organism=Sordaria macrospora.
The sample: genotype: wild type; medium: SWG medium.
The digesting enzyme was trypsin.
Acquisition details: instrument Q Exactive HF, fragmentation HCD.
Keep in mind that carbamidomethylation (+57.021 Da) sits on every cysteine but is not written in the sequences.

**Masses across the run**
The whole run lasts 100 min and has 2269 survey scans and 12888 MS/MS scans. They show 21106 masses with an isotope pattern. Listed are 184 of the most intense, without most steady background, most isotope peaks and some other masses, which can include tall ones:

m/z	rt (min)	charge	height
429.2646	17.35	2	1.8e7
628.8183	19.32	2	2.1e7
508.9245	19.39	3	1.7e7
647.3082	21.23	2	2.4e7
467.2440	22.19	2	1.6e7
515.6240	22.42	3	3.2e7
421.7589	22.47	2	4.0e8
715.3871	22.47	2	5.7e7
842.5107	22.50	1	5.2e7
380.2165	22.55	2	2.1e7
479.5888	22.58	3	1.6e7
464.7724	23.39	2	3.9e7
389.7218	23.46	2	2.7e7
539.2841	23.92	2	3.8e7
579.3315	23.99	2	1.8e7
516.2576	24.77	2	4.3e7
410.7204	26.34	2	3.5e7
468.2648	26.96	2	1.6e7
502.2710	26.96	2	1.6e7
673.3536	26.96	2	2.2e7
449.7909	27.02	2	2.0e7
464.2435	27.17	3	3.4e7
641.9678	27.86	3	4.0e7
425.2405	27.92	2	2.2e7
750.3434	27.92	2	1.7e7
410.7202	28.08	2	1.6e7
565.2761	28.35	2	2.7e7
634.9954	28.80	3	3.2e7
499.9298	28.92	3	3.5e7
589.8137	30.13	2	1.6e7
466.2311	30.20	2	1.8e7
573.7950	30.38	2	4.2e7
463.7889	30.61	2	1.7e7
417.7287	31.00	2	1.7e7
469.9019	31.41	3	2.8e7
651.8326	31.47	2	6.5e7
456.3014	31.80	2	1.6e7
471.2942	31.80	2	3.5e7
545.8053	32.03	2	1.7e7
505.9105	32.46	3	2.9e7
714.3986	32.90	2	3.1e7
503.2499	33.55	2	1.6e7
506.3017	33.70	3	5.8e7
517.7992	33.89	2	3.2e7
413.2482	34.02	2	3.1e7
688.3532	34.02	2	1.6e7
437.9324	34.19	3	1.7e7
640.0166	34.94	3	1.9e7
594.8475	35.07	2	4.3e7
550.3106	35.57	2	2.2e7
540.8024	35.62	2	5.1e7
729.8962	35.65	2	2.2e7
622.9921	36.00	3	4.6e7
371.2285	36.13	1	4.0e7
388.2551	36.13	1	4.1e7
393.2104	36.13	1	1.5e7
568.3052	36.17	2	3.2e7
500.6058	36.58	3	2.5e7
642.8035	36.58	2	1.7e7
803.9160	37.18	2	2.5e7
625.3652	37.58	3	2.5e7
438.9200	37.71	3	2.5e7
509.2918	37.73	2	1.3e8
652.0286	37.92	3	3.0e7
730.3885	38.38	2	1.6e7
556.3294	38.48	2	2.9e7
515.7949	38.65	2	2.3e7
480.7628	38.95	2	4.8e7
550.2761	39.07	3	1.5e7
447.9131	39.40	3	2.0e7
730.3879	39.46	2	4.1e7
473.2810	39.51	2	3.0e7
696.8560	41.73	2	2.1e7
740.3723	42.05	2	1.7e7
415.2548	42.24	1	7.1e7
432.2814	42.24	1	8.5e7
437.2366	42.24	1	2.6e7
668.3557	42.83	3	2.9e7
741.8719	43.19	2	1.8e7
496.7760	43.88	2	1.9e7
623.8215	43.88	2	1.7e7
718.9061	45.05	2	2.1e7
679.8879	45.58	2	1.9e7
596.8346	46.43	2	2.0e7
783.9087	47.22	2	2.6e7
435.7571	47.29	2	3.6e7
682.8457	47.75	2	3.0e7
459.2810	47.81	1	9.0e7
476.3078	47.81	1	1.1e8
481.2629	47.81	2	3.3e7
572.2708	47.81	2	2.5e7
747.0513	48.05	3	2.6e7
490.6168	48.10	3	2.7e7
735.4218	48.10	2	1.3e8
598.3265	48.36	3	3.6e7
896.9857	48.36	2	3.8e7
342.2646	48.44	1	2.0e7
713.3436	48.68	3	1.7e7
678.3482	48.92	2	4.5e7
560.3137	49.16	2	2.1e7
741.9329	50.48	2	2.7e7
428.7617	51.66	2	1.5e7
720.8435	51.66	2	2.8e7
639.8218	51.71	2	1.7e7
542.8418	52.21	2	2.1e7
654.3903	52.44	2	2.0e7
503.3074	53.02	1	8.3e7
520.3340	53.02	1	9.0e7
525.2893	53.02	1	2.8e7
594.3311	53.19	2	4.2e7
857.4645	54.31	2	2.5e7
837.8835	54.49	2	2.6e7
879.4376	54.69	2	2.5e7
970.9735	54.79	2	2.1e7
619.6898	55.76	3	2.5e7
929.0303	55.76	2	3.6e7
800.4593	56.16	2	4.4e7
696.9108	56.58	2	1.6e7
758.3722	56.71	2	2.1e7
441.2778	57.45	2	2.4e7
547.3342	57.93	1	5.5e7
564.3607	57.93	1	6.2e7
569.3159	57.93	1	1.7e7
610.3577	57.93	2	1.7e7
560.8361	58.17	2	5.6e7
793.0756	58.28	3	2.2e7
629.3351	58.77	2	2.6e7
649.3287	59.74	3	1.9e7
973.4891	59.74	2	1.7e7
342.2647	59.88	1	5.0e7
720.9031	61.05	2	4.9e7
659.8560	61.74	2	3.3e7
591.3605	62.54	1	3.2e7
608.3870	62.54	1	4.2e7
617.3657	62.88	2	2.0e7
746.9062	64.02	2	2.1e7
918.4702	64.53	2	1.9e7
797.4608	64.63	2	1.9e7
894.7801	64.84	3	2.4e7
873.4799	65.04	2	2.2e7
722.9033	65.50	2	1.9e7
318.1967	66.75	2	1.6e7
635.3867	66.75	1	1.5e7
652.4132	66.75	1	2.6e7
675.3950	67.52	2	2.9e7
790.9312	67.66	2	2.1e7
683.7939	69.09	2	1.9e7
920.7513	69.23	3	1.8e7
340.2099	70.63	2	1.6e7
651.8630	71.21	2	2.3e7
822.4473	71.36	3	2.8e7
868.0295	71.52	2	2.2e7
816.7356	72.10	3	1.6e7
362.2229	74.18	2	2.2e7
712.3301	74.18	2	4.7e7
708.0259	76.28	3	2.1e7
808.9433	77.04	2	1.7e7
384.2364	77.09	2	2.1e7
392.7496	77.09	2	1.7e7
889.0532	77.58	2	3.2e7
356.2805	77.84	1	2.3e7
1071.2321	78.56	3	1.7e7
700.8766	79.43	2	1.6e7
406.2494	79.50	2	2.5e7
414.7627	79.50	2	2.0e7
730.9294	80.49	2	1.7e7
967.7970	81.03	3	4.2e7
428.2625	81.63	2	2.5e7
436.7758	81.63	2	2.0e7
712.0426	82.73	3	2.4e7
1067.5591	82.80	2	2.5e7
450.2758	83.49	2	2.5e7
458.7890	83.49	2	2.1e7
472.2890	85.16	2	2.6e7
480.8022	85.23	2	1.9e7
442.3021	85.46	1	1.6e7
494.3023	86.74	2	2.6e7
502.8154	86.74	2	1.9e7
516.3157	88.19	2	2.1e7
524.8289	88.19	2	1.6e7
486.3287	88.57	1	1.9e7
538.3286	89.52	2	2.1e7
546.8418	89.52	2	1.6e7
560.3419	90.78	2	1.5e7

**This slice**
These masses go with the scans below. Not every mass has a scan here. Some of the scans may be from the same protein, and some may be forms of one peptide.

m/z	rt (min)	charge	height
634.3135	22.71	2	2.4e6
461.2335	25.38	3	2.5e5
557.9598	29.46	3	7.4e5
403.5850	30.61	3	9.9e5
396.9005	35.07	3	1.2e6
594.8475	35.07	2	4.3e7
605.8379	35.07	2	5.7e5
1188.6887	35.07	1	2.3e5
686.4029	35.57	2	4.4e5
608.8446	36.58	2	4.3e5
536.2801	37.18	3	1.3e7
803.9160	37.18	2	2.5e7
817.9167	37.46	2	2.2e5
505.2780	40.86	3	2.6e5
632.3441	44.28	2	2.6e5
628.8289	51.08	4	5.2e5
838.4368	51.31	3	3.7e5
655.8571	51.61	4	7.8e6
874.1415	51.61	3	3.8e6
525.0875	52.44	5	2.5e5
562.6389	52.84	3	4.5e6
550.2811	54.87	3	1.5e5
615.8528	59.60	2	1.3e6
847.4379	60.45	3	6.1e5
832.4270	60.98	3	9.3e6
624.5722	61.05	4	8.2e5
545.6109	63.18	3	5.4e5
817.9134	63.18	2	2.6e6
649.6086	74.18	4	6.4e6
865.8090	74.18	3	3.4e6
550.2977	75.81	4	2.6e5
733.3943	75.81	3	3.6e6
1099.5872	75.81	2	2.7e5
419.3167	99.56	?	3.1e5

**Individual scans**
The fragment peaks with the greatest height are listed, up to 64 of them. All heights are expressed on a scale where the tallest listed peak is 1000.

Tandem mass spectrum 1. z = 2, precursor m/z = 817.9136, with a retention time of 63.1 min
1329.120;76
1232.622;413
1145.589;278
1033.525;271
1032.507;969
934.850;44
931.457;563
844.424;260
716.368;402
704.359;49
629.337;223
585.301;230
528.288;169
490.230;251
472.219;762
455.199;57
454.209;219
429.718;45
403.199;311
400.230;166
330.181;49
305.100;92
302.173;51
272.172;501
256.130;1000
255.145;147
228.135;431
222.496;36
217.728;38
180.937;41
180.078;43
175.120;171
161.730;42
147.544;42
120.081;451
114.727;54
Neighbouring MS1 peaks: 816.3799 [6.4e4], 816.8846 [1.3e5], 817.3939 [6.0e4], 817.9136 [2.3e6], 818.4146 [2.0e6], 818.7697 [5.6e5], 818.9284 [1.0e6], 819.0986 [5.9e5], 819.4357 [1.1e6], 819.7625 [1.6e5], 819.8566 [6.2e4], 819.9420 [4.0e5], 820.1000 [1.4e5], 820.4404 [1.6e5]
Matched peaks: y1 +R (175.120); y2 +P (272.172); y3 +Q (400.230); y5 +GA (528.288); y6 +T (629.337); y7 +S (716.368); y8 +Q (844.424); y9 +S (931.457); y10 +T (1032.507); y11 +I (1145.589); y12 +S (1232.622); b2 +(+27.99)-NI (256.130); b3 +F (403.199); b4 +S (490.230); b6 +IT (704.359); y2-NH3 (255.145); b4-H2O (472.219); b5-H2O (585.301); a2 (228.135); internal SIT (302.173); F immonium (120.081)
Shortlist:
#1 (+27.99)-NIFSITSQSTGAQPR - strong
Source protein: nitric oxide dioxygenase (SMACR_05696, A0A8S8ZP45)

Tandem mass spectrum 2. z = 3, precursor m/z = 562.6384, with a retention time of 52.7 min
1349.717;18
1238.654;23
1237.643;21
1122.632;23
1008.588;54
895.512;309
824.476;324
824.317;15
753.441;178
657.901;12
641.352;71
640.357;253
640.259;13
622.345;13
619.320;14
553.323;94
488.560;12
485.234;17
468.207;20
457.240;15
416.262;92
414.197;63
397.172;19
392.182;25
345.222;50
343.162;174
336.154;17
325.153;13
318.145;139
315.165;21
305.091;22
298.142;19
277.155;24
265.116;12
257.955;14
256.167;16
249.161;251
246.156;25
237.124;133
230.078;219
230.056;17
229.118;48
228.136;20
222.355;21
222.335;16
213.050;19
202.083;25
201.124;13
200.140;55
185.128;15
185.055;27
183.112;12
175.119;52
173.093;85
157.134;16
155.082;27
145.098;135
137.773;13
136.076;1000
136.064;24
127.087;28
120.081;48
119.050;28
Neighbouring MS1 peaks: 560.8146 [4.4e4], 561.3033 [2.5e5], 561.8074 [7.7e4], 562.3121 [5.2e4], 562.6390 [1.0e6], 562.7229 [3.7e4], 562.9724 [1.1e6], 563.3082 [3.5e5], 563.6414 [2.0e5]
Matched peaks: y1 +R (175.119); y2 +A (246.156); y3 +V (345.222); y4 +A (416.262); y5 +H (553.323); y6 +S (640.357); y7 +L (753.441); y8 +A (824.476); y9 +A (895.512); y10 +L (1008.588); y11 +N (1122.632); y12 +D (1237.643); b2 +AT (173.093); b3 +Y (336.154); y6-H2O (622.345); b2-H2O (155.082); b3-H2O (318.145); a2 (145.098); internal LA-CO (157.134); internal LS-H2O (183.112); internal LA (185.128); internal NL-CO (200.140); internal LS (201.124); internal DN-CO (202.083); internal NL (228.136); internal ID (229.118); internal DN (230.078); internal TY-CO (237.124); internal YI-CO (249.161); internal LAA (256.167); internal TY (265.116); internal YI (277.155); internal IDN (343.162); internal YID (392.182); internal DNLA (414.197); Y immonium (136.076); y12 iso1 (1238.654)
Shortlist:
#1 ATYIDNLAALSHAVAR - very strong
Source protein: nitric oxide dioxygenase (SMACR_05696, A0A8S8ZP45)

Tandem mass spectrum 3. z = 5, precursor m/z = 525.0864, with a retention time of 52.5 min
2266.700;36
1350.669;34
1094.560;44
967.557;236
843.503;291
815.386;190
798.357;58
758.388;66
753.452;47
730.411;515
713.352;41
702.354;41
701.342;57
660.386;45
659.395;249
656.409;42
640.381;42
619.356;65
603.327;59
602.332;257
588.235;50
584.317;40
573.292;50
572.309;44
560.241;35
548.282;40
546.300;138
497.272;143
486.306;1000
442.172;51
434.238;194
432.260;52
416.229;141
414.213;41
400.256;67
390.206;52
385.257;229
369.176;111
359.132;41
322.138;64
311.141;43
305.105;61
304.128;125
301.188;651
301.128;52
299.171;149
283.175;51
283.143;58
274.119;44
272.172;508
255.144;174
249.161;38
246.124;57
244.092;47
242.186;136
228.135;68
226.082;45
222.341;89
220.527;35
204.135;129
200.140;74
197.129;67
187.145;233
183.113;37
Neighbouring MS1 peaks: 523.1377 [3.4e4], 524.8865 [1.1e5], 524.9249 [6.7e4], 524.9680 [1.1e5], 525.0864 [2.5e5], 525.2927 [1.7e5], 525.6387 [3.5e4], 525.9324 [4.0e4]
Matched peaks: y2 +PR (272.172); y3 +L (385.257); y4 +T (486.306); y6 +GI (656.409); y9 +PVD (967.557); b5 (573.292); b6 +Q (701.342); b7 +N (815.386); y2-NH3 (255.144); b7-NH3 (798.357); internal SSF-H2O (304.128); internal SSF (322.138); internal PVDG (369.176)
Shortlist:
#1 KVEESQNISSFYLKPVDGITLPR at M+1 - strong
Source protein: nitric oxide dioxygenase (SMACR_05696, A0A8S8ZP45)

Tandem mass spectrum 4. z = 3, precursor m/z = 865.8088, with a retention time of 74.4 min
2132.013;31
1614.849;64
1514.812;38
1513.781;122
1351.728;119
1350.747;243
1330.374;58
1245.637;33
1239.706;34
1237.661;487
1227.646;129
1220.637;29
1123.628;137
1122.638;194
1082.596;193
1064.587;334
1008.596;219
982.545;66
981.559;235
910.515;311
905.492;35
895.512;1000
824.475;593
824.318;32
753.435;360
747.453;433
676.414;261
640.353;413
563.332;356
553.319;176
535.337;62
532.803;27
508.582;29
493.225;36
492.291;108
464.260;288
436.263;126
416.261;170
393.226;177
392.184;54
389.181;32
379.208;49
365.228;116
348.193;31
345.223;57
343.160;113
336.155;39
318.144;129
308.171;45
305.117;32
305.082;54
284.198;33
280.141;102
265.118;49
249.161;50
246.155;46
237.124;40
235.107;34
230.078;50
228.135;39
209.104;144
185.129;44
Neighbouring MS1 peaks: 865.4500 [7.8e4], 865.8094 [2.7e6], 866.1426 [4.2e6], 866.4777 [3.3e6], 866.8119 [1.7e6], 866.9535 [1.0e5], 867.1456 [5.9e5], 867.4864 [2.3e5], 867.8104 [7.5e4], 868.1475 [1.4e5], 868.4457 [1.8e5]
Compared with scan 2, this peptide measures about 909.51 Da heavier. The peaks in common include that scan's y5, y6, y7, y8, y9, y10, y11 and y12. Moved by the same mass: scan 2's b2 to 1082.596 (b11 here).
Matched peaks: y2 +AR (246.155); y3 +V (345.223); y4 +A (416.261); y5 +H (553.319); y6 +S (640.353); y7 +L (753.435); y8 +A (824.475); y9 +A (895.512); y10 +L (1008.596); y11 +N (1122.638); y12 +D (1237.661); y13 +I (1350.747); y15 +TY (1614.849); b2 +AL (185.129); b4 +AH (393.226); b5 +A (464.260); b6 +V (563.332); b7 +L (676.414); b8 +A (747.453); b9 +Y (910.515); b10 +A (981.559); b11 +T (1082.596); y12-NH3 (1220.637); b8-H2O^2+ (365.228); b11-H2O (1064.587); b11-H2O^2+ (532.803); b12-H2O (1227.646); a6 (535.337); internal AH (209.104); internal NL (228.135); internal DN (230.078); internal AY (235.107); internal TY-CO (237.124); internal TY (265.118); internal AHA (280.141); internal AVL (284.198); internal HAV (308.171); internal YAT-H2O (318.144); internal YAT (336.155); internal IDN (343.160); internal LAY (348.193); internal AHAV (379.208); internal YID (392.184)
Shortlist:
#1 ALAHAVLAYATYIDNLAALSHAVAR - very strong
Source protein: nitric oxide dioxygenase (SMACR_05696, A0A8S8ZP45)

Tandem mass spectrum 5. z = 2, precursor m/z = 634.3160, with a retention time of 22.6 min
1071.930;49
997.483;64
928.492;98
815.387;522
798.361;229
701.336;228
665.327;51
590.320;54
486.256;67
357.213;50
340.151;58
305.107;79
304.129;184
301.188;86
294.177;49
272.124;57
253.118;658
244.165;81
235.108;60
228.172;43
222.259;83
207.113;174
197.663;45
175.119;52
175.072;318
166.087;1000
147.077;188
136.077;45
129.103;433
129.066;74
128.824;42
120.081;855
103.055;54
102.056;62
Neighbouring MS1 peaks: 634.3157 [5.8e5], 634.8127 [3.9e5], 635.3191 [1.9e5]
Matched peaks: y1 +F (166.087); y2 +S (253.118); y3 +S (340.151); b2 +KV (228.172); b3 +E (357.213); b4 +E (486.256); b6 +SQ (701.336); b7 +N (815.387); y2-H2O (235.108); b7-NH3 (798.361); b9-H2O (997.483); internal SS-CO (147.077); internal SS (175.072); E immonium (102.056); F immonium (120.081)
Shortlist:
#1 KVEESQNISSF - very strong
Source protein: nitric oxide dioxygenase (SMACR_05696, A0A8S8ZP45)

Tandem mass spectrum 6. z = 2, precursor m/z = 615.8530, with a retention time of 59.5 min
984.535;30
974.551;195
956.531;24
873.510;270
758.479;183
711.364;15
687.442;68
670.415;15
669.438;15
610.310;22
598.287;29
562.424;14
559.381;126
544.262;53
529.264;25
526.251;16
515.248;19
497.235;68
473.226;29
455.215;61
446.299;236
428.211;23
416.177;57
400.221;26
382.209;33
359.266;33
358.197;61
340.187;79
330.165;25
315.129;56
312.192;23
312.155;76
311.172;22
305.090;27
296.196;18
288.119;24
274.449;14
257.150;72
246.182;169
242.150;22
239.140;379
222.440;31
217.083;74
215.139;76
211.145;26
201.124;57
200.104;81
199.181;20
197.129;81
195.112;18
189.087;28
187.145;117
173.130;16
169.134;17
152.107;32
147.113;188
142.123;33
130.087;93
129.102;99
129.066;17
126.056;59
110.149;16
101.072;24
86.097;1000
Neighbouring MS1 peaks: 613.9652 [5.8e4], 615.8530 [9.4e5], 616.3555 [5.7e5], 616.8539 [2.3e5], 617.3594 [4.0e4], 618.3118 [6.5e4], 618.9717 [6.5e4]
Matched peaks: y1 +K (147.113); y2 +V (246.182); y3 +I (359.266); y4 +S (446.299); y5 +I (559.381); y6 +Q (687.442); y7 +A (758.479); y8 +D (873.510); y9 +T (974.551); b2 +(+42.01)-TL (257.150); b3 +T (358.197); b4 +D (473.226); b5 +A (544.262); y1-H2O (129.102); y1-NH3 (130.087); y6-H2O (669.438); y6-NH3 (670.415); b2-H2O (239.140); b3-H2O (340.187); b4-H2O (455.215); b5-H2O (526.251); internal IS-CO (173.130); internal LT-CO (187.145); internal TD-CO (189.087); internal LT-H2O (197.129); internal AQ (200.104); internal IS (201.124); internal LT (215.139); internal TD (217.083); internal QI (242.150); internal TDA (288.119); internal LTD-H2O (312.155); internal DAQ (315.129); internal LTD (330.165); internal AQIS (400.221); internal TDAQ (416.177); L/I immonium (86.097); Q immonium (101.072)
Shortlist:
#1 (+42.01)-TLTDAQISIVK - very strong
Source protein: nitric oxide dioxygenase (SMACR_05696, A0A8S8ZP45)

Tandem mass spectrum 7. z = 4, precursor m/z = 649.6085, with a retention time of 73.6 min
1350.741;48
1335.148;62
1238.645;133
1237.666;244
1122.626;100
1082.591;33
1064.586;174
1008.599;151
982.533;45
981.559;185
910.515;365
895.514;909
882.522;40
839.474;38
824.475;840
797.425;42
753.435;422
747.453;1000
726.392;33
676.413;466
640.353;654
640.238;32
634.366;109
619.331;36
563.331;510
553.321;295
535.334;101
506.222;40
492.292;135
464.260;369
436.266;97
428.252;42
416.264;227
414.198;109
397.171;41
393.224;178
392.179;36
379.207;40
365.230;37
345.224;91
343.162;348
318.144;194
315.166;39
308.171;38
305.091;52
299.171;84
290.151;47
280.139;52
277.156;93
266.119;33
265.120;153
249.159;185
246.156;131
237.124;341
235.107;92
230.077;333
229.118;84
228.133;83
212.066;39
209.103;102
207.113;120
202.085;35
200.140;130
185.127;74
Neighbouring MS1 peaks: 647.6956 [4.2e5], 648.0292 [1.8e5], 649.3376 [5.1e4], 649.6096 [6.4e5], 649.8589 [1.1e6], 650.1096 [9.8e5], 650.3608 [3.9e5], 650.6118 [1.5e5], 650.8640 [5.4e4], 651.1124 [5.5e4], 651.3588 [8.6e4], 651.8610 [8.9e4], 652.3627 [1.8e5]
Same neutral mass as scan 4, at another charge. Shared peaks include scan 4's y6, y7, y8, y9, y10, y11, y12 and y13.
Matched peaks: y2 +AR (246.156); y3 +V (345.224); y4 +A (416.264); y5 +H (553.321); y6 +S (640.353); y7 +L (753.435); y8 +A (824.475); y9 +A (895.514); y9^3+ (299.171); y10 +L (1008.599); y11 +N (1122.626); y12 +D (1237.666); y12^2+ (619.331); y13 +I (1350.741); b2 +AL (185.127); b4 +AH (393.224); b5 +A (464.260); b6 +V (563.331); b7 +L (676.413); b8 +A (747.453); b9 +Y (910.515); b10 +A (981.559); b11 +T (1082.591); b8-H2O^2+ (365.230); b11-H2O (1064.586); a5 (436.266); a6 (535.334); a9 (882.522); internal NL-CO (200.140); internal AY-CO (207.113); internal AH (209.103); internal NL (228.133); internal ID (229.118); internal DN (230.077); internal AY (235.107); internal TY-CO (237.124); internal YI-CO (249.159); internal TY (265.120); internal YI (277.156); internal AHA (280.139); internal HAV (308.171); internal IDN (343.162); internal AHAV (379.207); internal YID (392.179); internal DNLA (414.198); internal YIDN (506.222)
Shortlist:
#1 ALAHAVLAYATYIDNLAALSHAVAR - very strong
Source protein: nitric oxide dioxygenase (SMACR_05696, A0A8S8ZP45)

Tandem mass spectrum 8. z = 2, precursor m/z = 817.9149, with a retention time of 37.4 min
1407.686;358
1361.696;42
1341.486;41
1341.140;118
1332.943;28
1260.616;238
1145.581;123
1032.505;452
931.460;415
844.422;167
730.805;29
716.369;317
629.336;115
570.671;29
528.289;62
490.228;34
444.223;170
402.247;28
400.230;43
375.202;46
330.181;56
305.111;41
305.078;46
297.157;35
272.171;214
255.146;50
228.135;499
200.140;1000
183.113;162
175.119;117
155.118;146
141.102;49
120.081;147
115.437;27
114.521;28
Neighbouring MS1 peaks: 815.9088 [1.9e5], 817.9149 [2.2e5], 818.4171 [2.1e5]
Same precursor as scan 1, but 26 min earlier. A modification may sit on another residue here, which would move the fragments between the two sites. Shared peaks include scan 1's y3, y5, y6, y7, y8, y9, y10 and y11.
Matched peaks: y1 +R (175.119); y2 +P (272.171); y3 +Q (400.230); y5 +GA (528.289); y6 +T (629.336); y7 +S (716.369); y8 +Q (844.422); y9 +S (931.460); y10 +T (1032.505); y11 +I (1145.581); y12 +S(+27.99) (1260.616); y13 +F (1407.686); b2 +NI (228.135); b3 +F (375.202); b4 +S(+27.99) (490.228); y2-NH3 (255.146); a2 (200.140); internal AQP (297.157); F immonium (120.081)
Shortlist:
#1 NIFS(+27.99)ITSQSTGAQPR - strong
Source protein: nitric oxide dioxygenase (SMACR_05696, A0A8S8ZP45)

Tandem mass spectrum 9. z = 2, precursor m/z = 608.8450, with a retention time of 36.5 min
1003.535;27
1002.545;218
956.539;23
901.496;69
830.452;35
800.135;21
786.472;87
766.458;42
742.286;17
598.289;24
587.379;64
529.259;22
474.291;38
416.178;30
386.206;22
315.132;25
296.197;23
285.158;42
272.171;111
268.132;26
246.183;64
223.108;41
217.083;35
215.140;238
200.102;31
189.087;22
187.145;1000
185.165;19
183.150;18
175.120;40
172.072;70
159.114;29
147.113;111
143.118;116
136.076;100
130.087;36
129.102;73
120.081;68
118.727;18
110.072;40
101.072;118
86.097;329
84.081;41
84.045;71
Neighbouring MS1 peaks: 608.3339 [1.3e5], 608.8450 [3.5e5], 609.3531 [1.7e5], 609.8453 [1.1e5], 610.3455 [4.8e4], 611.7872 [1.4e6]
Matched peaks: y1 +K (147.113); y2 +V (246.183); y4 +S(+27.99)I (474.291); y5 +I (587.379); y7 +AQ (786.472); y8 +D (901.496); y9 +T (1002.545); b2 +TL (215.140); y1-H2O (129.102); y1-NH3 (130.087); a2 (187.145); internal TD-CO (189.087); internal AQ (200.102); internal TD (217.083); internal DAQ (315.132); internal TDAQ (416.178); Q-NH3 immonium (84.045); K-NH3 immonium (84.081); L/I immonium (86.097); Q immonium (101.072)
Shortlist:
#1 TLTDAQIS(+27.99)IVK - strong
Source protein: nitric oxide dioxygenase (SMACR_05696, A0A8S8ZP45)

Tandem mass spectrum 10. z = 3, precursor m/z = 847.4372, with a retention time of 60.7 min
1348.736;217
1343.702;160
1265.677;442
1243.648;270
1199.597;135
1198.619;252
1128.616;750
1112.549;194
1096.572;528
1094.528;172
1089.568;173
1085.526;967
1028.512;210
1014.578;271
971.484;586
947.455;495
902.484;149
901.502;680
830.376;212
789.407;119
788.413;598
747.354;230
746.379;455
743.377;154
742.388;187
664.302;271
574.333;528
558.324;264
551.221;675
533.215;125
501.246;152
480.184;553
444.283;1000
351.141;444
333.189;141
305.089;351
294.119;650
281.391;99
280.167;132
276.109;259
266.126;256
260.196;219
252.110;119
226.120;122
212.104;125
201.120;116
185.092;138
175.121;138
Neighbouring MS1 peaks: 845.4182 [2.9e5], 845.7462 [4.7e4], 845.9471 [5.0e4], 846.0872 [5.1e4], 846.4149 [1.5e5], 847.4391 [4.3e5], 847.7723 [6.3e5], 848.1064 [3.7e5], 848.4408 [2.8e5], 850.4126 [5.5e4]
Matched peaks: y2 +LK (260.196); y4 +PS (444.283); y5 +N (558.324); y7 +TE (788.413); y8 +I (901.502); y9 +L (1014.578); y10 +N (1128.616); y11 +H (1265.677); b2 +(+27.99)-QH (294.119); b3 +G (351.141); b4 +E (480.184); b5 +A (551.221); b5^2+ (276.109); b6 +I (664.302); b10 (1112.549); b5-H2O (533.215); b7-H2O (747.354); b9-H2O (947.455); b10-H2O (1094.528); a2 (266.126); internal PS (185.092); internal NP (212.104); internal HN (252.110)
Shortlist:
#1 (+27.99)-QHGEAITTVFYHNLITENPSLK - strong
Source protein: nitric oxide dioxygenase (SMACR_05696, A0A8S8ZP45)

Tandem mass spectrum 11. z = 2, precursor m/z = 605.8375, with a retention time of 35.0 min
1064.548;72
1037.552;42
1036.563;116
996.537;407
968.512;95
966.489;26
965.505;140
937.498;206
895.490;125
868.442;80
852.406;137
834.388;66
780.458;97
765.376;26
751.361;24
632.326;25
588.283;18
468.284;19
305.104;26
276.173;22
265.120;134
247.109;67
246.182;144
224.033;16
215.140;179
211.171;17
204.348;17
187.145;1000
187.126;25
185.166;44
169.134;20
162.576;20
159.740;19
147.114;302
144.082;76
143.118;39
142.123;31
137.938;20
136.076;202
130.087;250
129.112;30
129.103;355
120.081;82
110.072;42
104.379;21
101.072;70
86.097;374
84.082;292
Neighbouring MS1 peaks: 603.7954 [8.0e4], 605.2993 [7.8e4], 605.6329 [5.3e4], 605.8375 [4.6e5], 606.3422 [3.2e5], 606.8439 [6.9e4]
Compared with scan 9, this peptide measures about 6.02 Da lighter. The peaks in common include that scan's b2, y1 and y2. Moved by the same mass: that scan's y8 to 895.490, y9 to 996.537.
Matched peaks: y1 +K (147.114); y2 +V (246.182); y8 (895.490); y9 +T (996.537); b2 +TL (215.140); b7 (765.376); b8 +S (852.406); y1-H2O (129.103); y1-NH3 (130.087); a2 (187.145); K-NH3 immonium (84.082); L/I immonium (86.097); Q immonium (101.072)
Shortlist:
#1 TLTDAQISIVK with a sodium ion in place of a proton (+21.982 Da) (unlocalised) - strong
Source protein: nitric oxide dioxygenase (SMACR_05696, A0A8S8ZP45)

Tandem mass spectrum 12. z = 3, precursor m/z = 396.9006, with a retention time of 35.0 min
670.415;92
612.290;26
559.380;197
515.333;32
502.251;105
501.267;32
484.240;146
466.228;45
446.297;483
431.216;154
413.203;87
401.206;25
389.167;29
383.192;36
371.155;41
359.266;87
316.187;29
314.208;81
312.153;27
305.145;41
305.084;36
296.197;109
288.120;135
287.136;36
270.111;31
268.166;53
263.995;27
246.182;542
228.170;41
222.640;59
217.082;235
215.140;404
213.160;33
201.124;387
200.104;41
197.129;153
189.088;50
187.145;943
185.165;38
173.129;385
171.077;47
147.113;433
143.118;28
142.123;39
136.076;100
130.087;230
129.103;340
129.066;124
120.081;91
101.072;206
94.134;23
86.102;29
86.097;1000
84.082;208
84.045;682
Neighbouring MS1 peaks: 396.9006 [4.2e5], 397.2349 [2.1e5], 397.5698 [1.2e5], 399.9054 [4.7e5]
Against scan 11, this peptide measures about 21.98 Da lighter. Shared peaks include scan 11's b2, y1 and y2.
Matched peaks: y1 +K (147.113); y2 +V (246.182); y3 +I (359.266); y4 +S (446.297); y5 +I (559.380); b2 +TL (215.140); b3 +T (316.187); b4 +D (431.216); b5 +A (502.251); y1-H2O (129.103); y1-NH3 (130.087); y2-H2O (228.170); y6-NH3 (670.415); b2-H2O (197.129); b4-H2O (413.203); b5-H2O (484.240); a2 (187.145); internal IS-CO (173.129); internal IV-CO (185.165); internal TD-CO (189.088); internal AQ (200.104); internal IS (201.124); internal IV (213.160); internal TD (217.082); internal TDA-H2O (270.111); internal TDA (288.120); internal ISI-H2O (296.197); internal ISI (314.208); internal LTDA (401.206); Q-NH3 immonium (84.045); K-NH3 immonium (84.082); L/I immonium (86.097); Q immonium (101.072)
Shortlist:
#1 TLTDAQISIVK - very strong
Source protein: nitric oxide dioxygenase (SMACR_05696, A0A8S8ZP45)

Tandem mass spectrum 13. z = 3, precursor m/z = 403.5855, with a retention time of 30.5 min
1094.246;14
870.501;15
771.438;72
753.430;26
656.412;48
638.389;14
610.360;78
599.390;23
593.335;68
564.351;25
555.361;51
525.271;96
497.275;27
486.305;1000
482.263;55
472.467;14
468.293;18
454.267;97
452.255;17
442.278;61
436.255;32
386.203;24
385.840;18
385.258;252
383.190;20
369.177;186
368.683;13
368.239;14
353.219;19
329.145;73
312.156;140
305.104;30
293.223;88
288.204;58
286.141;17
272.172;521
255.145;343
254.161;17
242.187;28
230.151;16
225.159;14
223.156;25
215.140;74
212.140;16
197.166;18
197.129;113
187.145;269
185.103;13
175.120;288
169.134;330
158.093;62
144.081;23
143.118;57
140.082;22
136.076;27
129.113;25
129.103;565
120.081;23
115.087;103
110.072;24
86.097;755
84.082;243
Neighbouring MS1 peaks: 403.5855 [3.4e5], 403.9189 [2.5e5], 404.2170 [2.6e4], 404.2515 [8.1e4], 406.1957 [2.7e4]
Matched peaks: y1 +R (175.120); y2 +P (272.172); y3 +L (385.258); y4 +T (486.305); y5 +I (599.390); y6 +G (656.412); y7 +D (771.438); y8 +V (870.501); b2 +LK (242.187); b6 (610.360); y1-NH3 (158.093); y2-H2O (254.161); y2-NH3 (255.145); y4-H2O (468.293); y7-H2O (753.430); b2-NH3 (225.159); b6-NH3 (593.335); b7-H2O^2+ (353.219); internal PV-CO (169.134); internal IT-CO (187.145); internal PV (197.129); internal IT (215.140); internal DGI (286.141); internal PVD (312.156); internal PVDG (369.177); internal PVDGI (482.263); K-NH3 immonium (84.082); L/I immonium (86.097); R immonium (129.113)
Shortlist:
#1 LKPVDGITLPR - very strong
Source protein: nitric oxide dioxygenase (SMACR_05696, A0A8S8ZP45)

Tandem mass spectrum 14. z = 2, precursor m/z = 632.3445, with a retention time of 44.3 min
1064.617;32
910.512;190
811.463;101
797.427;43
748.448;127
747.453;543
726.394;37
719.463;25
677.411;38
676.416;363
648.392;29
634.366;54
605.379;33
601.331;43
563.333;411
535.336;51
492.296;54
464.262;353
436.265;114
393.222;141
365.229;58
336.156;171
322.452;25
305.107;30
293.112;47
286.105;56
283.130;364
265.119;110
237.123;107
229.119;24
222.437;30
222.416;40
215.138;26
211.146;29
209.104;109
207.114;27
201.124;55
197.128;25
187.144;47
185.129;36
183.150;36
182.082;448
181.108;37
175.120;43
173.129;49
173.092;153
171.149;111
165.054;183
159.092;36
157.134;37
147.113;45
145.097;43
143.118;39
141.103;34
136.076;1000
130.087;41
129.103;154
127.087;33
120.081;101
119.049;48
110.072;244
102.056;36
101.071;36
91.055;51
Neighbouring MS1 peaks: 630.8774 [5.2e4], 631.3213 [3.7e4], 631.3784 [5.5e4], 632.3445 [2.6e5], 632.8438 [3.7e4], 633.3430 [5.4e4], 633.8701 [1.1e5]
Relative to scan 4, this peptide measures about 1331.73 Da lighter. The peaks in common include scan 4's b2, b4, b5, b6, b7, b8 and b9.
Matched peaks: y1 +Y (182.082); y2 +T (283.130); b2 +AL (185.129); b4 +AH (393.222); b5 +A (464.262); b6 +V (563.333); b7 +L (676.416); b8 +A (747.453); b9 +Y (910.512); y2-H2O (265.119); y3-H2O (336.156); b8-H2O^2+ (365.229); a2 (157.134); a5 (436.265); a6 (535.336); a8 (719.463); internal AT-CO (145.097); internal AT (173.092); internal AH-CO (181.108); internal AH (209.104); H immonium (110.072); Y immonium (136.076)
Shortlist:
#1 ALAHAVLAYATY - very strong
Source protein: nitric oxide dioxygenase (SMACR_05696, A0A8S8ZP45)

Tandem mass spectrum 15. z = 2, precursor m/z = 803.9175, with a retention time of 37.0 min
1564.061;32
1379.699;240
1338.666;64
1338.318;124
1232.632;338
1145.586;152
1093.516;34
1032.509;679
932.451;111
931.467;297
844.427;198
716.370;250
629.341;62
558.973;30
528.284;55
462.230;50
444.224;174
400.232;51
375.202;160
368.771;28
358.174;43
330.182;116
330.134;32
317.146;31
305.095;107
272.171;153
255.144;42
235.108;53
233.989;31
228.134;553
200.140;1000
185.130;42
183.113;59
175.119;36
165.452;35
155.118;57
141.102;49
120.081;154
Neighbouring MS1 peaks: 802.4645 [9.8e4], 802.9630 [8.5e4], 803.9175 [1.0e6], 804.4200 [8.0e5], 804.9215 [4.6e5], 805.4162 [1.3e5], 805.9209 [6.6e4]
Relative to scan 1, this peptide measures about 27.99 Da lighter. Shared peaks include scan 1's y5, y6, y7, y8, y9, y10, y11 and y12. Shifted by that mass: scan 1's b2 to 228.134, b3 to 375.202, b4 to 462.230.
Matched peaks: y1 +R (175.119); y2 +P (272.171); y3 +Q (400.232); y5 +GA (528.284); y6 +T (629.341); y7 +S (716.370); y8 +Q (844.427); y9 +S (931.467); y10 +T (1032.509); y11 +I (1145.586); y12 +S (1232.632); y13 +F (1379.699); b2 +NI (228.134); b3 +F (375.202); b4 +S (462.230); y2-NH3 (255.144); b3-NH3 (358.174); b4-H2O (444.224); a2 (200.140); internal FS (235.108); internal TSQ (317.146); F immonium (120.081)
Shortlist:
#1 NIFSITSQSTGAQPR - very strong
Source protein: nitric oxide dioxygenase (SMACR_05696, A0A8S8ZP45)

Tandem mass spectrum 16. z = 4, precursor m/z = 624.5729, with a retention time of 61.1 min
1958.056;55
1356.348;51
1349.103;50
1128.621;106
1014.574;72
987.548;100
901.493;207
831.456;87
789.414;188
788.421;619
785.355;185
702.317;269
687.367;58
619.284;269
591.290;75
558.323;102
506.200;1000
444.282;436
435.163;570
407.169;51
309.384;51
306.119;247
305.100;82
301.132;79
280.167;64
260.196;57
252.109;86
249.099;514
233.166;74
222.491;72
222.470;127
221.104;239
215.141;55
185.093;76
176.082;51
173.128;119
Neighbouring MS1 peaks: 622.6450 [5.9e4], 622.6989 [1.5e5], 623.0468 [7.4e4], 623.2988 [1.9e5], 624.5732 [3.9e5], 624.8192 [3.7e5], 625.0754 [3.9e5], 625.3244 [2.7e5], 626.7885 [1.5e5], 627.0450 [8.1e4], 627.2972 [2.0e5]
Compared with scan 10, this peptide measures about 45.03 Da lighter. The peaks in common include that scan's y2, y4, y5, y7, y8, y9 and y10. Shifted by that mass: that scan's b2 to 249.099, b3 to 306.119, b4 to 435.163, b5 to 506.200, b6 to 619.284.
Matched peaks: y2 +LK (260.196); y4 +PS (444.282); y5 +N (558.323); y6 +E (687.367); y7 +T (788.421); y8 +I (901.493); y9 +L (1014.574); y10 +N (1128.621); b2 +(-17.03)-QH (249.099); b3 +G (306.119); b4 +E (435.163); b5 +A (506.200); b6 +I (619.284); b7-H2O (702.317); a2 (221.104); a4 (407.169); a6 (591.290); internal PS (185.093); internal IT (215.141); internal HN (252.109); internal YH (301.132)
Shortlist:
#1 (-17.03)-QHGEAITTVFYHNLITENPSLK - very strong
Source protein: nitric oxide dioxygenase (SMACR_05696, A0A8S8ZP45)

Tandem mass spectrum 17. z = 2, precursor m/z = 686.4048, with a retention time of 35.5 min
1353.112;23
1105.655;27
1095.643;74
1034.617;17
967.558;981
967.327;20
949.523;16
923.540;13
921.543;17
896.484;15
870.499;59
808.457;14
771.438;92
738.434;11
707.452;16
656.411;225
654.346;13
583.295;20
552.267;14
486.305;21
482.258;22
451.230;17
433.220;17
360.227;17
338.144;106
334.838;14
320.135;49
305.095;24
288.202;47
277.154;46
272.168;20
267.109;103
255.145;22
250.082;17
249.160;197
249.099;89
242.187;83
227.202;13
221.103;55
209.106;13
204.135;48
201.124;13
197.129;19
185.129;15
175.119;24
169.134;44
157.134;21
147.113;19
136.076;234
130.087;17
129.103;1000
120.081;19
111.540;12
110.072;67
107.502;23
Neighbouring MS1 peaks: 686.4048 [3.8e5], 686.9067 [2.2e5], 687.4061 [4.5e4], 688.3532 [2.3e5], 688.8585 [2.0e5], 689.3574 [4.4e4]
Relative to scan 13, the neutral mass is about 163.06 Da heavier. Shared peaks include that scan's y1, y2, y4, y6, y7 and y8.
Matched peaks: y1 +R (175.119); y2 +P (272.168); y4 +TL (486.305); y6 +GI (656.411); y7 +D (771.438); y8 +V (870.499); y9 +P (967.558); y10 +K (1095.643); b2 +YL (277.154); y2-NH3 (255.145); a2 (249.160); internal PV-CO (169.134); internal PV (197.129); internal LK (242.187); internal PVDGI (482.258); Y immonium (136.076)
Shortlist:
#1 YLKPVDGITLPR - very strong
Source protein: nitric oxide dioxygenase (SMACR_05696, A0A8S8ZP45)

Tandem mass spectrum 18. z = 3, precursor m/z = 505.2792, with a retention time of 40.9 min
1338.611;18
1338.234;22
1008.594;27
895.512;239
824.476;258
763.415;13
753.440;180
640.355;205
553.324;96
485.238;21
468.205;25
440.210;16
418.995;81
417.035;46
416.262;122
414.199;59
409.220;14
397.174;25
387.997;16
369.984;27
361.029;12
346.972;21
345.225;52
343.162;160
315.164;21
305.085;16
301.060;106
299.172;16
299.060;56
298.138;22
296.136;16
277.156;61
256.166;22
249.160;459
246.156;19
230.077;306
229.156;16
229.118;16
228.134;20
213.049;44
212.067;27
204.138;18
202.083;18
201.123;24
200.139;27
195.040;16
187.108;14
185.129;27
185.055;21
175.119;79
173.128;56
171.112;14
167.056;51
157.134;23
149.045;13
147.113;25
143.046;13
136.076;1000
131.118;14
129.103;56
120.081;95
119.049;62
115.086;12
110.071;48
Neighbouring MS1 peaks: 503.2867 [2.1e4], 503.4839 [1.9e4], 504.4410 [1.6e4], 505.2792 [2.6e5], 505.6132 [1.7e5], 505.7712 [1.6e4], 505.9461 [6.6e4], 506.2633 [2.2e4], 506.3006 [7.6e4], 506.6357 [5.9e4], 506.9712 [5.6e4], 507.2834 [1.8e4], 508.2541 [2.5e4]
Against scan 2, the neutral mass is about 172.08 Da lighter. Recurring here: that scan's y3, y4, y5, y6, y7, y8, y9 and y10.
Matched peaks: y1 +R (175.119); y2 +A (246.156); y3 +V (345.225); y4 +A (416.262); y5 +H (553.324); y6 +S (640.355); y7 +L (753.440); y8 +A (824.476); y9 +A (895.512); y10 +L (1008.594); b2 +YI (277.156); a2 (249.160); internal LA-CO (157.134); internal AV (171.112); internal LS-CO (173.128); internal LA (185.129); internal NL-CO (200.139); internal LS (201.123); internal DN-CO (202.083); internal NL (228.134); internal ID (229.118); internal DN (230.077); internal LAA (256.166); internal SHA (296.136); internal NLA (299.172); internal IDN (343.162); internal ALSH (409.220); internal DNLA (414.199); H immonium (110.071); Y immonium (136.076)
Shortlist:
#1 YIDNLAALSHAVAR - very strong
Source protein: nitric oxide dioxygenase (SMACR_05696, A0A8S8ZP45)

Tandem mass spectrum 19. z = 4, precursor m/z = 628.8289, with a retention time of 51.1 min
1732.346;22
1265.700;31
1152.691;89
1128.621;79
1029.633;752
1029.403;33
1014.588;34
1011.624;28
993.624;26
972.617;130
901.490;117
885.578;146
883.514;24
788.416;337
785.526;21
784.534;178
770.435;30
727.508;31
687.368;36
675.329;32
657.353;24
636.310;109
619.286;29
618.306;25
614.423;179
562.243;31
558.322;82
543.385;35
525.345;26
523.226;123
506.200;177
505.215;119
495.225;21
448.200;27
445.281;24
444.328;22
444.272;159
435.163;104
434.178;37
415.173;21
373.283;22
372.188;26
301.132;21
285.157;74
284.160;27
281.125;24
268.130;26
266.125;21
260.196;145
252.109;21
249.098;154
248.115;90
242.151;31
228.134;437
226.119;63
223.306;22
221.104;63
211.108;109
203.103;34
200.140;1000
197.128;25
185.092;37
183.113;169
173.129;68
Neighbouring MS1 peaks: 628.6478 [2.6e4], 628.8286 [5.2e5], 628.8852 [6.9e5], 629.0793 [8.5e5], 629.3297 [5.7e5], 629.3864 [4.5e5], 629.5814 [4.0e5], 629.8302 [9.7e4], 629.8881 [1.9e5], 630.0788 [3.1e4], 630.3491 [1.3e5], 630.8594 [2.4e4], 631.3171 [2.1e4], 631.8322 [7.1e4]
Relative to scan 16, the neutral mass is about 17.02 Da heavier. Shared peaks include scan 16's y2, y5, y6, y7, y8, y9 and y10. Shifted by that mass: that scan's b2 to 266.125, b5 to 523.226, b6 to 636.310.
Matched peaks: y2 +LK (260.196); y5 +NPS (558.322); y6 +E (687.368); y7 +T (788.416); y8 +I (901.490); y9 +L (1014.588); y10 +N (1128.621); y11 +H (1265.700); b2 +QH (266.125); b5 +GEA (523.226); b6 +I (636.310); b2-H2O (248.115); b2-NH3 (249.098); b4-H2O (434.178); b4-NH3 (435.163); b5-H2O (505.215); b5-NH3 (506.200); b6-H2O (618.306); b6-NH3 (619.286); internal YHN (415.173); internal FYH (448.200); internal FYHN (562.243)
Shortlist:
#1 QHGEAITTVFYHNLITENPSLK - very strong
Source protein: nitric oxide dioxygenase (SMACR_05696, A0A8S8ZP45)
Likely also present: NLGSTGIAVAILK (2+), giving b2 (228.134); b3 (285.157); b4 (372.188); y3 (373.283); y5 (543.385); y6 (614.423); y7 (727.508); y8 (784.534); y9 (885.578); y11 (1029.633)

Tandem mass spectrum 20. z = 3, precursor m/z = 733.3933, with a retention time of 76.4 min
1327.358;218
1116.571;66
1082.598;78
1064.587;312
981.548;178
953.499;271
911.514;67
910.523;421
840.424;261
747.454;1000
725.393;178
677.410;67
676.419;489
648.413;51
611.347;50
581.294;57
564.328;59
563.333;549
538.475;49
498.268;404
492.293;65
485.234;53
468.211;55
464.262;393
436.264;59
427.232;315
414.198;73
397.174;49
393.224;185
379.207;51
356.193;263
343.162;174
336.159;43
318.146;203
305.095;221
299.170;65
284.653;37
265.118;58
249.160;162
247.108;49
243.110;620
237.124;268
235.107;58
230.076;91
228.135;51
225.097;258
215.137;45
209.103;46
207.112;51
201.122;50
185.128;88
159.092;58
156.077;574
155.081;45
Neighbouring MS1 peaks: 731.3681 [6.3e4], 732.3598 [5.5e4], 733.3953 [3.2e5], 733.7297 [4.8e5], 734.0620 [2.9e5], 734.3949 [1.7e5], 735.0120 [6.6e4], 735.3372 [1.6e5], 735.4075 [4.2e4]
Compared with scan 4, this peptide measures about 397.25 Da lighter. Recurring here: that scan's b4, b5, b6, b7, b8, b9, b10 and b11. Moved by the same mass: that scan's y5 to 156.077 (y1 here), y6 to 243.110 (y2 here), y7 to 356.193 (y3 here), y8 to 427.232 (y4 here), y9 to 498.268 (y5 here).
Matched peaks: y1 +H (156.077); y2 +S (243.110); y3 +L (356.193); y4 +A (427.232); y5 +A (498.268); y6 +L (611.347); y7 +N (725.393); y8 +D (840.424); y9 +I (953.499); y10 +Y (1116.571); b2 +AL (185.128); b4 +AH (393.224); b5 +A (464.262); b6 +V (563.333); b7 +L (676.419); b8 +A (747.454); b9 +Y (910.523); b10 +A (981.548); b11 +T (1082.598); y2-H2O (225.097); b11-H2O (1064.587); a5 (436.264); internal LS (201.122); internal AY-CO (207.112); internal AH (209.103); internal NL (228.135); internal DN (230.076); internal AY (235.107); internal TY-CO (237.124); internal TY-H2O (247.108); internal TY (265.118); internal NLA (299.170); internal IDN (343.162); internal AHAV (379.207); internal DNLA (414.198)
Shortlist:
#1 ALAHAVLAYATYIDNLAALSH - very strong
Source protein: nitric oxide dioxygenase (SMACR_05696, A0A8S8ZP45)

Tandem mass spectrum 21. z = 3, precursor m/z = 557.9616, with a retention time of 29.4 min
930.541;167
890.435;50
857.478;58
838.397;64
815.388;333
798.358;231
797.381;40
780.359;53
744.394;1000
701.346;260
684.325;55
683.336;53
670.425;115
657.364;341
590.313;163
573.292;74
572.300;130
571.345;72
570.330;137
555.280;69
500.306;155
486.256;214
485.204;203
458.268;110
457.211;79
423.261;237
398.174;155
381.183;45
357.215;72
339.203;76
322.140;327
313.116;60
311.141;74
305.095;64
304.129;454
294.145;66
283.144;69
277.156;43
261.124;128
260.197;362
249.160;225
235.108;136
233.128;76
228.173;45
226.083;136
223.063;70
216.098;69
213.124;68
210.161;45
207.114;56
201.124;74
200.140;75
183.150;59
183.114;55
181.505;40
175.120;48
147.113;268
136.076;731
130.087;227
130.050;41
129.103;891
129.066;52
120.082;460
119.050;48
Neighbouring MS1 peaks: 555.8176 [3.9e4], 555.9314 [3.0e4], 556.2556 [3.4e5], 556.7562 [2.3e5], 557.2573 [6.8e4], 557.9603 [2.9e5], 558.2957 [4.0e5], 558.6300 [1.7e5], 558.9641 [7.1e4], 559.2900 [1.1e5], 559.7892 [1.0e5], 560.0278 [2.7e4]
Against scan 5, this peptide measures about 404.25 Da heavier. The peaks in common include scan 5's b2, b3, b4, b6 and b7. Moved by the same mass: that scan's y1 to 570.330 (y4 here), y2 to 657.364 (y5 here), y3 to 744.394 (y6 here).
Matched peaks: y1 +K (147.113); y2 +L (260.197); y3 +Y (423.261); y4 +F (570.330); y5 +S (657.364); y6 +S (744.394); y7 +I (857.478); b2 +KV (228.173); b3 +E (357.215); b4 +E (486.256); b5 +S (573.292); b6 +Q (701.346); b7 +N (815.388); y1-H2O (129.103); y1-NH3 (130.087); y4-NH3^2+ (277.156); b2-H2O (210.161); b3-H2O (339.203); b5-H2O (555.280); b6-H2O (683.336); b6-NH3 (684.325); b7-H2O (797.381); b7-NH3 (798.358); internal IS-H2O (183.114); internal IS (201.124); internal SF-CO (207.114); internal SQ (216.098); internal SF (235.108); internal FY-CO (283.144); internal SSF-H2O (304.129); internal FY (311.141); internal SSF (322.140); internal SFY (398.174); internal SSFY (485.204); F immonium (120.082); Y immonium (136.076)
Shortlist:
#1 KVEESQNISSFYLK - very strong
Source protein: nitric oxide dioxygenase (SMACR_05696, A0A8S8ZP45)

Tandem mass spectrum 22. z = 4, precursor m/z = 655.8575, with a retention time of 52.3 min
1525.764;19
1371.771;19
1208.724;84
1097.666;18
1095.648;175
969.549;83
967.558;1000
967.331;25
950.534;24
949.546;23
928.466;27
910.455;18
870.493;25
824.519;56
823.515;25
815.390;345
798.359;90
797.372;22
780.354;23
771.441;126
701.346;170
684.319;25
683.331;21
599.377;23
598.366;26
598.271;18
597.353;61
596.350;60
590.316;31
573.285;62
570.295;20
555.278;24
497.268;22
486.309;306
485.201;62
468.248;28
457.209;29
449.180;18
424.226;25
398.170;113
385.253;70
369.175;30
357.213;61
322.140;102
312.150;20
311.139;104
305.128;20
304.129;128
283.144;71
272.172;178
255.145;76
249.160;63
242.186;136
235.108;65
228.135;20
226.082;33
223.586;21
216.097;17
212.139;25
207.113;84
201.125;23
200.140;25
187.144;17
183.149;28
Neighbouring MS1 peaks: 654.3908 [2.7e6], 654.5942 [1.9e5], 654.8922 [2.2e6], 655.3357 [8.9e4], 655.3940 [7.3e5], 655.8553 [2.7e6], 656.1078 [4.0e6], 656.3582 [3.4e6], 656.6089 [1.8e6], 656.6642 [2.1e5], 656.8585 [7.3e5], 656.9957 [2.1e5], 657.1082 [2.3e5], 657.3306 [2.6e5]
Relative to scan 21, this peptide measures about 948.54 Da heavier. Recurring here: that scan's b3, b5, b6 and b7. Shifted by that mass: scan 21's y1 to 1095.648 (y10 here), y2 to 1208.724 (y11 here).
Matched peaks: y2 +PR (272.172); y3 +L (385.253); y4 +T (486.309); y5 +I (599.377); y7 +DG (771.441); y8 +V (870.493); y9 +P (967.558); y10 +K (1095.648); y11 +L (1208.724); b3 +KVE (357.213); b5 +ES (573.285); b6 +Q (701.346); b7 +N (815.390); b8 +I (928.466); b13 (1525.764); y2-NH3 (255.145); y9-H2O (949.546); y9-NH3 (950.534); y11-NH3^2+ (596.350); b4-H2O (468.248); b5-H2O (555.278); b6-H2O (683.331); b6-NH3 (684.319); b7-H2O (797.372); b7-NH3 (798.359); b8-H2O (910.455); internal NI-CO (200.140); internal IS (201.125); internal SF-CO (207.113); internal SQ (216.097); internal NI (228.135); internal SF (235.108); internal LK (242.186); internal FY-CO (283.144); internal SSF-H2O (304.129); internal FY (311.139); internal SSF (322.140); internal PVDG (369.175); internal SFY (398.170); internal SSFY (485.201)
Shortlist:
#1 KVEESQNISSFYLKPVDGITLPR - very strong
Source protein: nitric oxide dioxygenase (SMACR_05696, A0A8S8ZP45)

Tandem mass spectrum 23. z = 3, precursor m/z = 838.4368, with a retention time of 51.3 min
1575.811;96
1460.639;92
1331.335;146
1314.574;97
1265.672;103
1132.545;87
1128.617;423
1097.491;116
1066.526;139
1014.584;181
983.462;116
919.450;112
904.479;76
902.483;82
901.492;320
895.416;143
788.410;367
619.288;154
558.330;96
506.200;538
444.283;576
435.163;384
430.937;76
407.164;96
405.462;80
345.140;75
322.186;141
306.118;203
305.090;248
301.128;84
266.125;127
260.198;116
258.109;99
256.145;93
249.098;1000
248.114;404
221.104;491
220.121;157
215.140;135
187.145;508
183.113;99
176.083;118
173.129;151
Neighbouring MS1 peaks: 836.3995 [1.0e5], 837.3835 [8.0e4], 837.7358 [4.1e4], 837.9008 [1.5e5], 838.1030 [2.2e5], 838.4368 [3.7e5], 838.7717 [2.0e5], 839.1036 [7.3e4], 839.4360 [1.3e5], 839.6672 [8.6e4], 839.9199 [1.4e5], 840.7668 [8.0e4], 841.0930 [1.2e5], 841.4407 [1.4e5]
Matched peaks: y2 +LK (260.198); y4 +PS (444.283); y5 +N (558.330); y7 +TE (788.410); y8 +I (901.492); y9 +L (1014.584); y10 +N (1128.617); y11 +H (1265.672); y13 +FY (1575.811); b2 +QH (266.125); b2-H2O (248.114); b2-NH3 (249.098); b3-NH3 (306.118); b4-NH3 (435.163); b5-NH3 (506.200); b6-NH3 (619.288); b9-H2O (919.450); b10-H2O (1066.526); internal IT-CO (187.145); internal IT (215.140); internal GEA (258.109); internal YH (301.128); internal TEN (345.140)
Shortlist:
#1 QHGEAITTVFYHNLITENPSLK at M+1 - strong
Source protein: nitric oxide dioxygenase (SMACR_05696, A0A8S8ZP45)

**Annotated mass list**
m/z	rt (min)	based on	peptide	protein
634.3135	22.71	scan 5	KVEESQNISSF	nitric oxide dioxygenase (A0A8S8ZP45)
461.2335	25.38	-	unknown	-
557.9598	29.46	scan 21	KVEESQNISSFYLK	nitric oxide dioxygenase (A0A8S8ZP45)
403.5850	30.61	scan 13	LKPVDGITLPR	nitric oxide dioxygenase (A0A8S8ZP45)
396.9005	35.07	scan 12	TLTDAQISIVK	nitric oxide dioxygenase (A0A8S8ZP45)
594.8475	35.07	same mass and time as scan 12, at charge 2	TLTDAQISIVK	nitric oxide dioxygenase (A0A8S8ZP45)
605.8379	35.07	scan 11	TLTDAQISIVK with a sodium ion in place of a proton (+21.982 Da) (unlocalised)	nitric oxide dioxygenase (A0A8S8ZP45)
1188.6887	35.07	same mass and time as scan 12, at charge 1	TLTDAQISIVK	nitric oxide dioxygenase (A0A8S8ZP45)
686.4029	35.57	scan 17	YLKPVDGITLPR	nitric oxide dioxygenase (A0A8S8ZP45)
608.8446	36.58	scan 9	TLTDAQIS(+27.99)IVK	nitric oxide dioxygenase (A0A8S8ZP45)
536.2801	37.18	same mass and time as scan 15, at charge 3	NIFSITSQSTGAQPR	nitric oxide dioxygenase (A0A8S8ZP45)
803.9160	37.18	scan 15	NIFSITSQSTGAQPR	nitric oxide dioxygenase (A0A8S8ZP45)
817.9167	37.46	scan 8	NIFS(+27.99)ITSQSTGAQPR	nitric oxide dioxygenase (A0A8S8ZP45)
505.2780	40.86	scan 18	YIDNLAALSHAVAR	nitric oxide dioxygenase (A0A8S8ZP45)
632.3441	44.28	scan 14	ALAHAVLAYATY	nitric oxide dioxygenase (A0A8S8ZP45)
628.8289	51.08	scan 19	QHGEAITTVFYHNLITENPSLK	nitric oxide dioxygenase (A0A8S8ZP45)
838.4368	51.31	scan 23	QHGEAITTVFYHNLITENPSLK at M+1	nitric oxide dioxygenase (A0A8S8ZP45)
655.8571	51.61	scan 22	KVEESQNISSFYLKPVDGITLPR	nitric oxide dioxygenase (A0A8S8ZP45)
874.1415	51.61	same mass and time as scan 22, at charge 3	KVEESQNISSFYLKPVDGITLPR	nitric oxide dioxygenase (A0A8S8ZP45)
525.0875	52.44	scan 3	KVEESQNISSFYLKPVDGITLPR at M+1	nitric oxide dioxygenase (A0A8S8ZP45)
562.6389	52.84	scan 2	ATYIDNLAALSHAVAR	nitric oxide dioxygenase (A0A8S8ZP45)
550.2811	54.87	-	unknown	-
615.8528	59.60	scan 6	(+42.01)-TLTDAQISIVK	nitric oxide dioxygenase (A0A8S8ZP45)
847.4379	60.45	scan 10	(+27.99)-QHGEAITTVFYHNLITENPSLK	nitric oxide dioxygenase (A0A8S8ZP45)
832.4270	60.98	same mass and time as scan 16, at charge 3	(-17.03)-QHGEAITTVFYHNLITENPSLK	nitric oxide dioxygenase (A0A8S8ZP45)
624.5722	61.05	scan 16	(-17.03)-QHGEAITTVFYHNLITENPSLK	nitric oxide dioxygenase (A0A8S8ZP45)
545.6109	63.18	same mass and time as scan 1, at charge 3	(+27.99)-NIFSITSQSTGAQPR	nitric oxide dioxygenase (A0A8S8ZP45)
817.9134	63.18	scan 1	(+27.99)-NIFSITSQSTGAQPR	nitric oxide dioxygenase (A0A8S8ZP45)
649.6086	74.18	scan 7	ALAHAVLAYATYIDNLAALSHAVAR	nitric oxide dioxygenase (A0A8S8ZP45)
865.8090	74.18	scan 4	ALAHAVLAYATYIDNLAALSHAVAR	nitric oxide dioxygenase (A0A8S8ZP45)
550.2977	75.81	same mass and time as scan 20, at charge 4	ALAHAVLAYATYIDNLAALSH	nitric oxide dioxygenase (A0A8S8ZP45)
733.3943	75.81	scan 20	ALAHAVLAYATYIDNLAALSH	nitric oxide dioxygenase (A0A8S8ZP45)
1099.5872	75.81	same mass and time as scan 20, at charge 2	ALAHAVLAYATYIDNLAALSH	nitric oxide dioxygenase (A0A8S8ZP45)
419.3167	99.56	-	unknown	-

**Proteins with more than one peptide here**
- Scans 1, 2, 3, 4, 5, 6, 7, 8, 9, 10, 11, 12, 13, 14, 15, 16, 17, 18, 19, 20, 21, 22 and 23: 13 peptides of nitric oxide dioxygenase (SMACR_05696, A0A8S8ZP45). These scans cover residues 2-12, 20-81 and 162-184 of its 419 residues.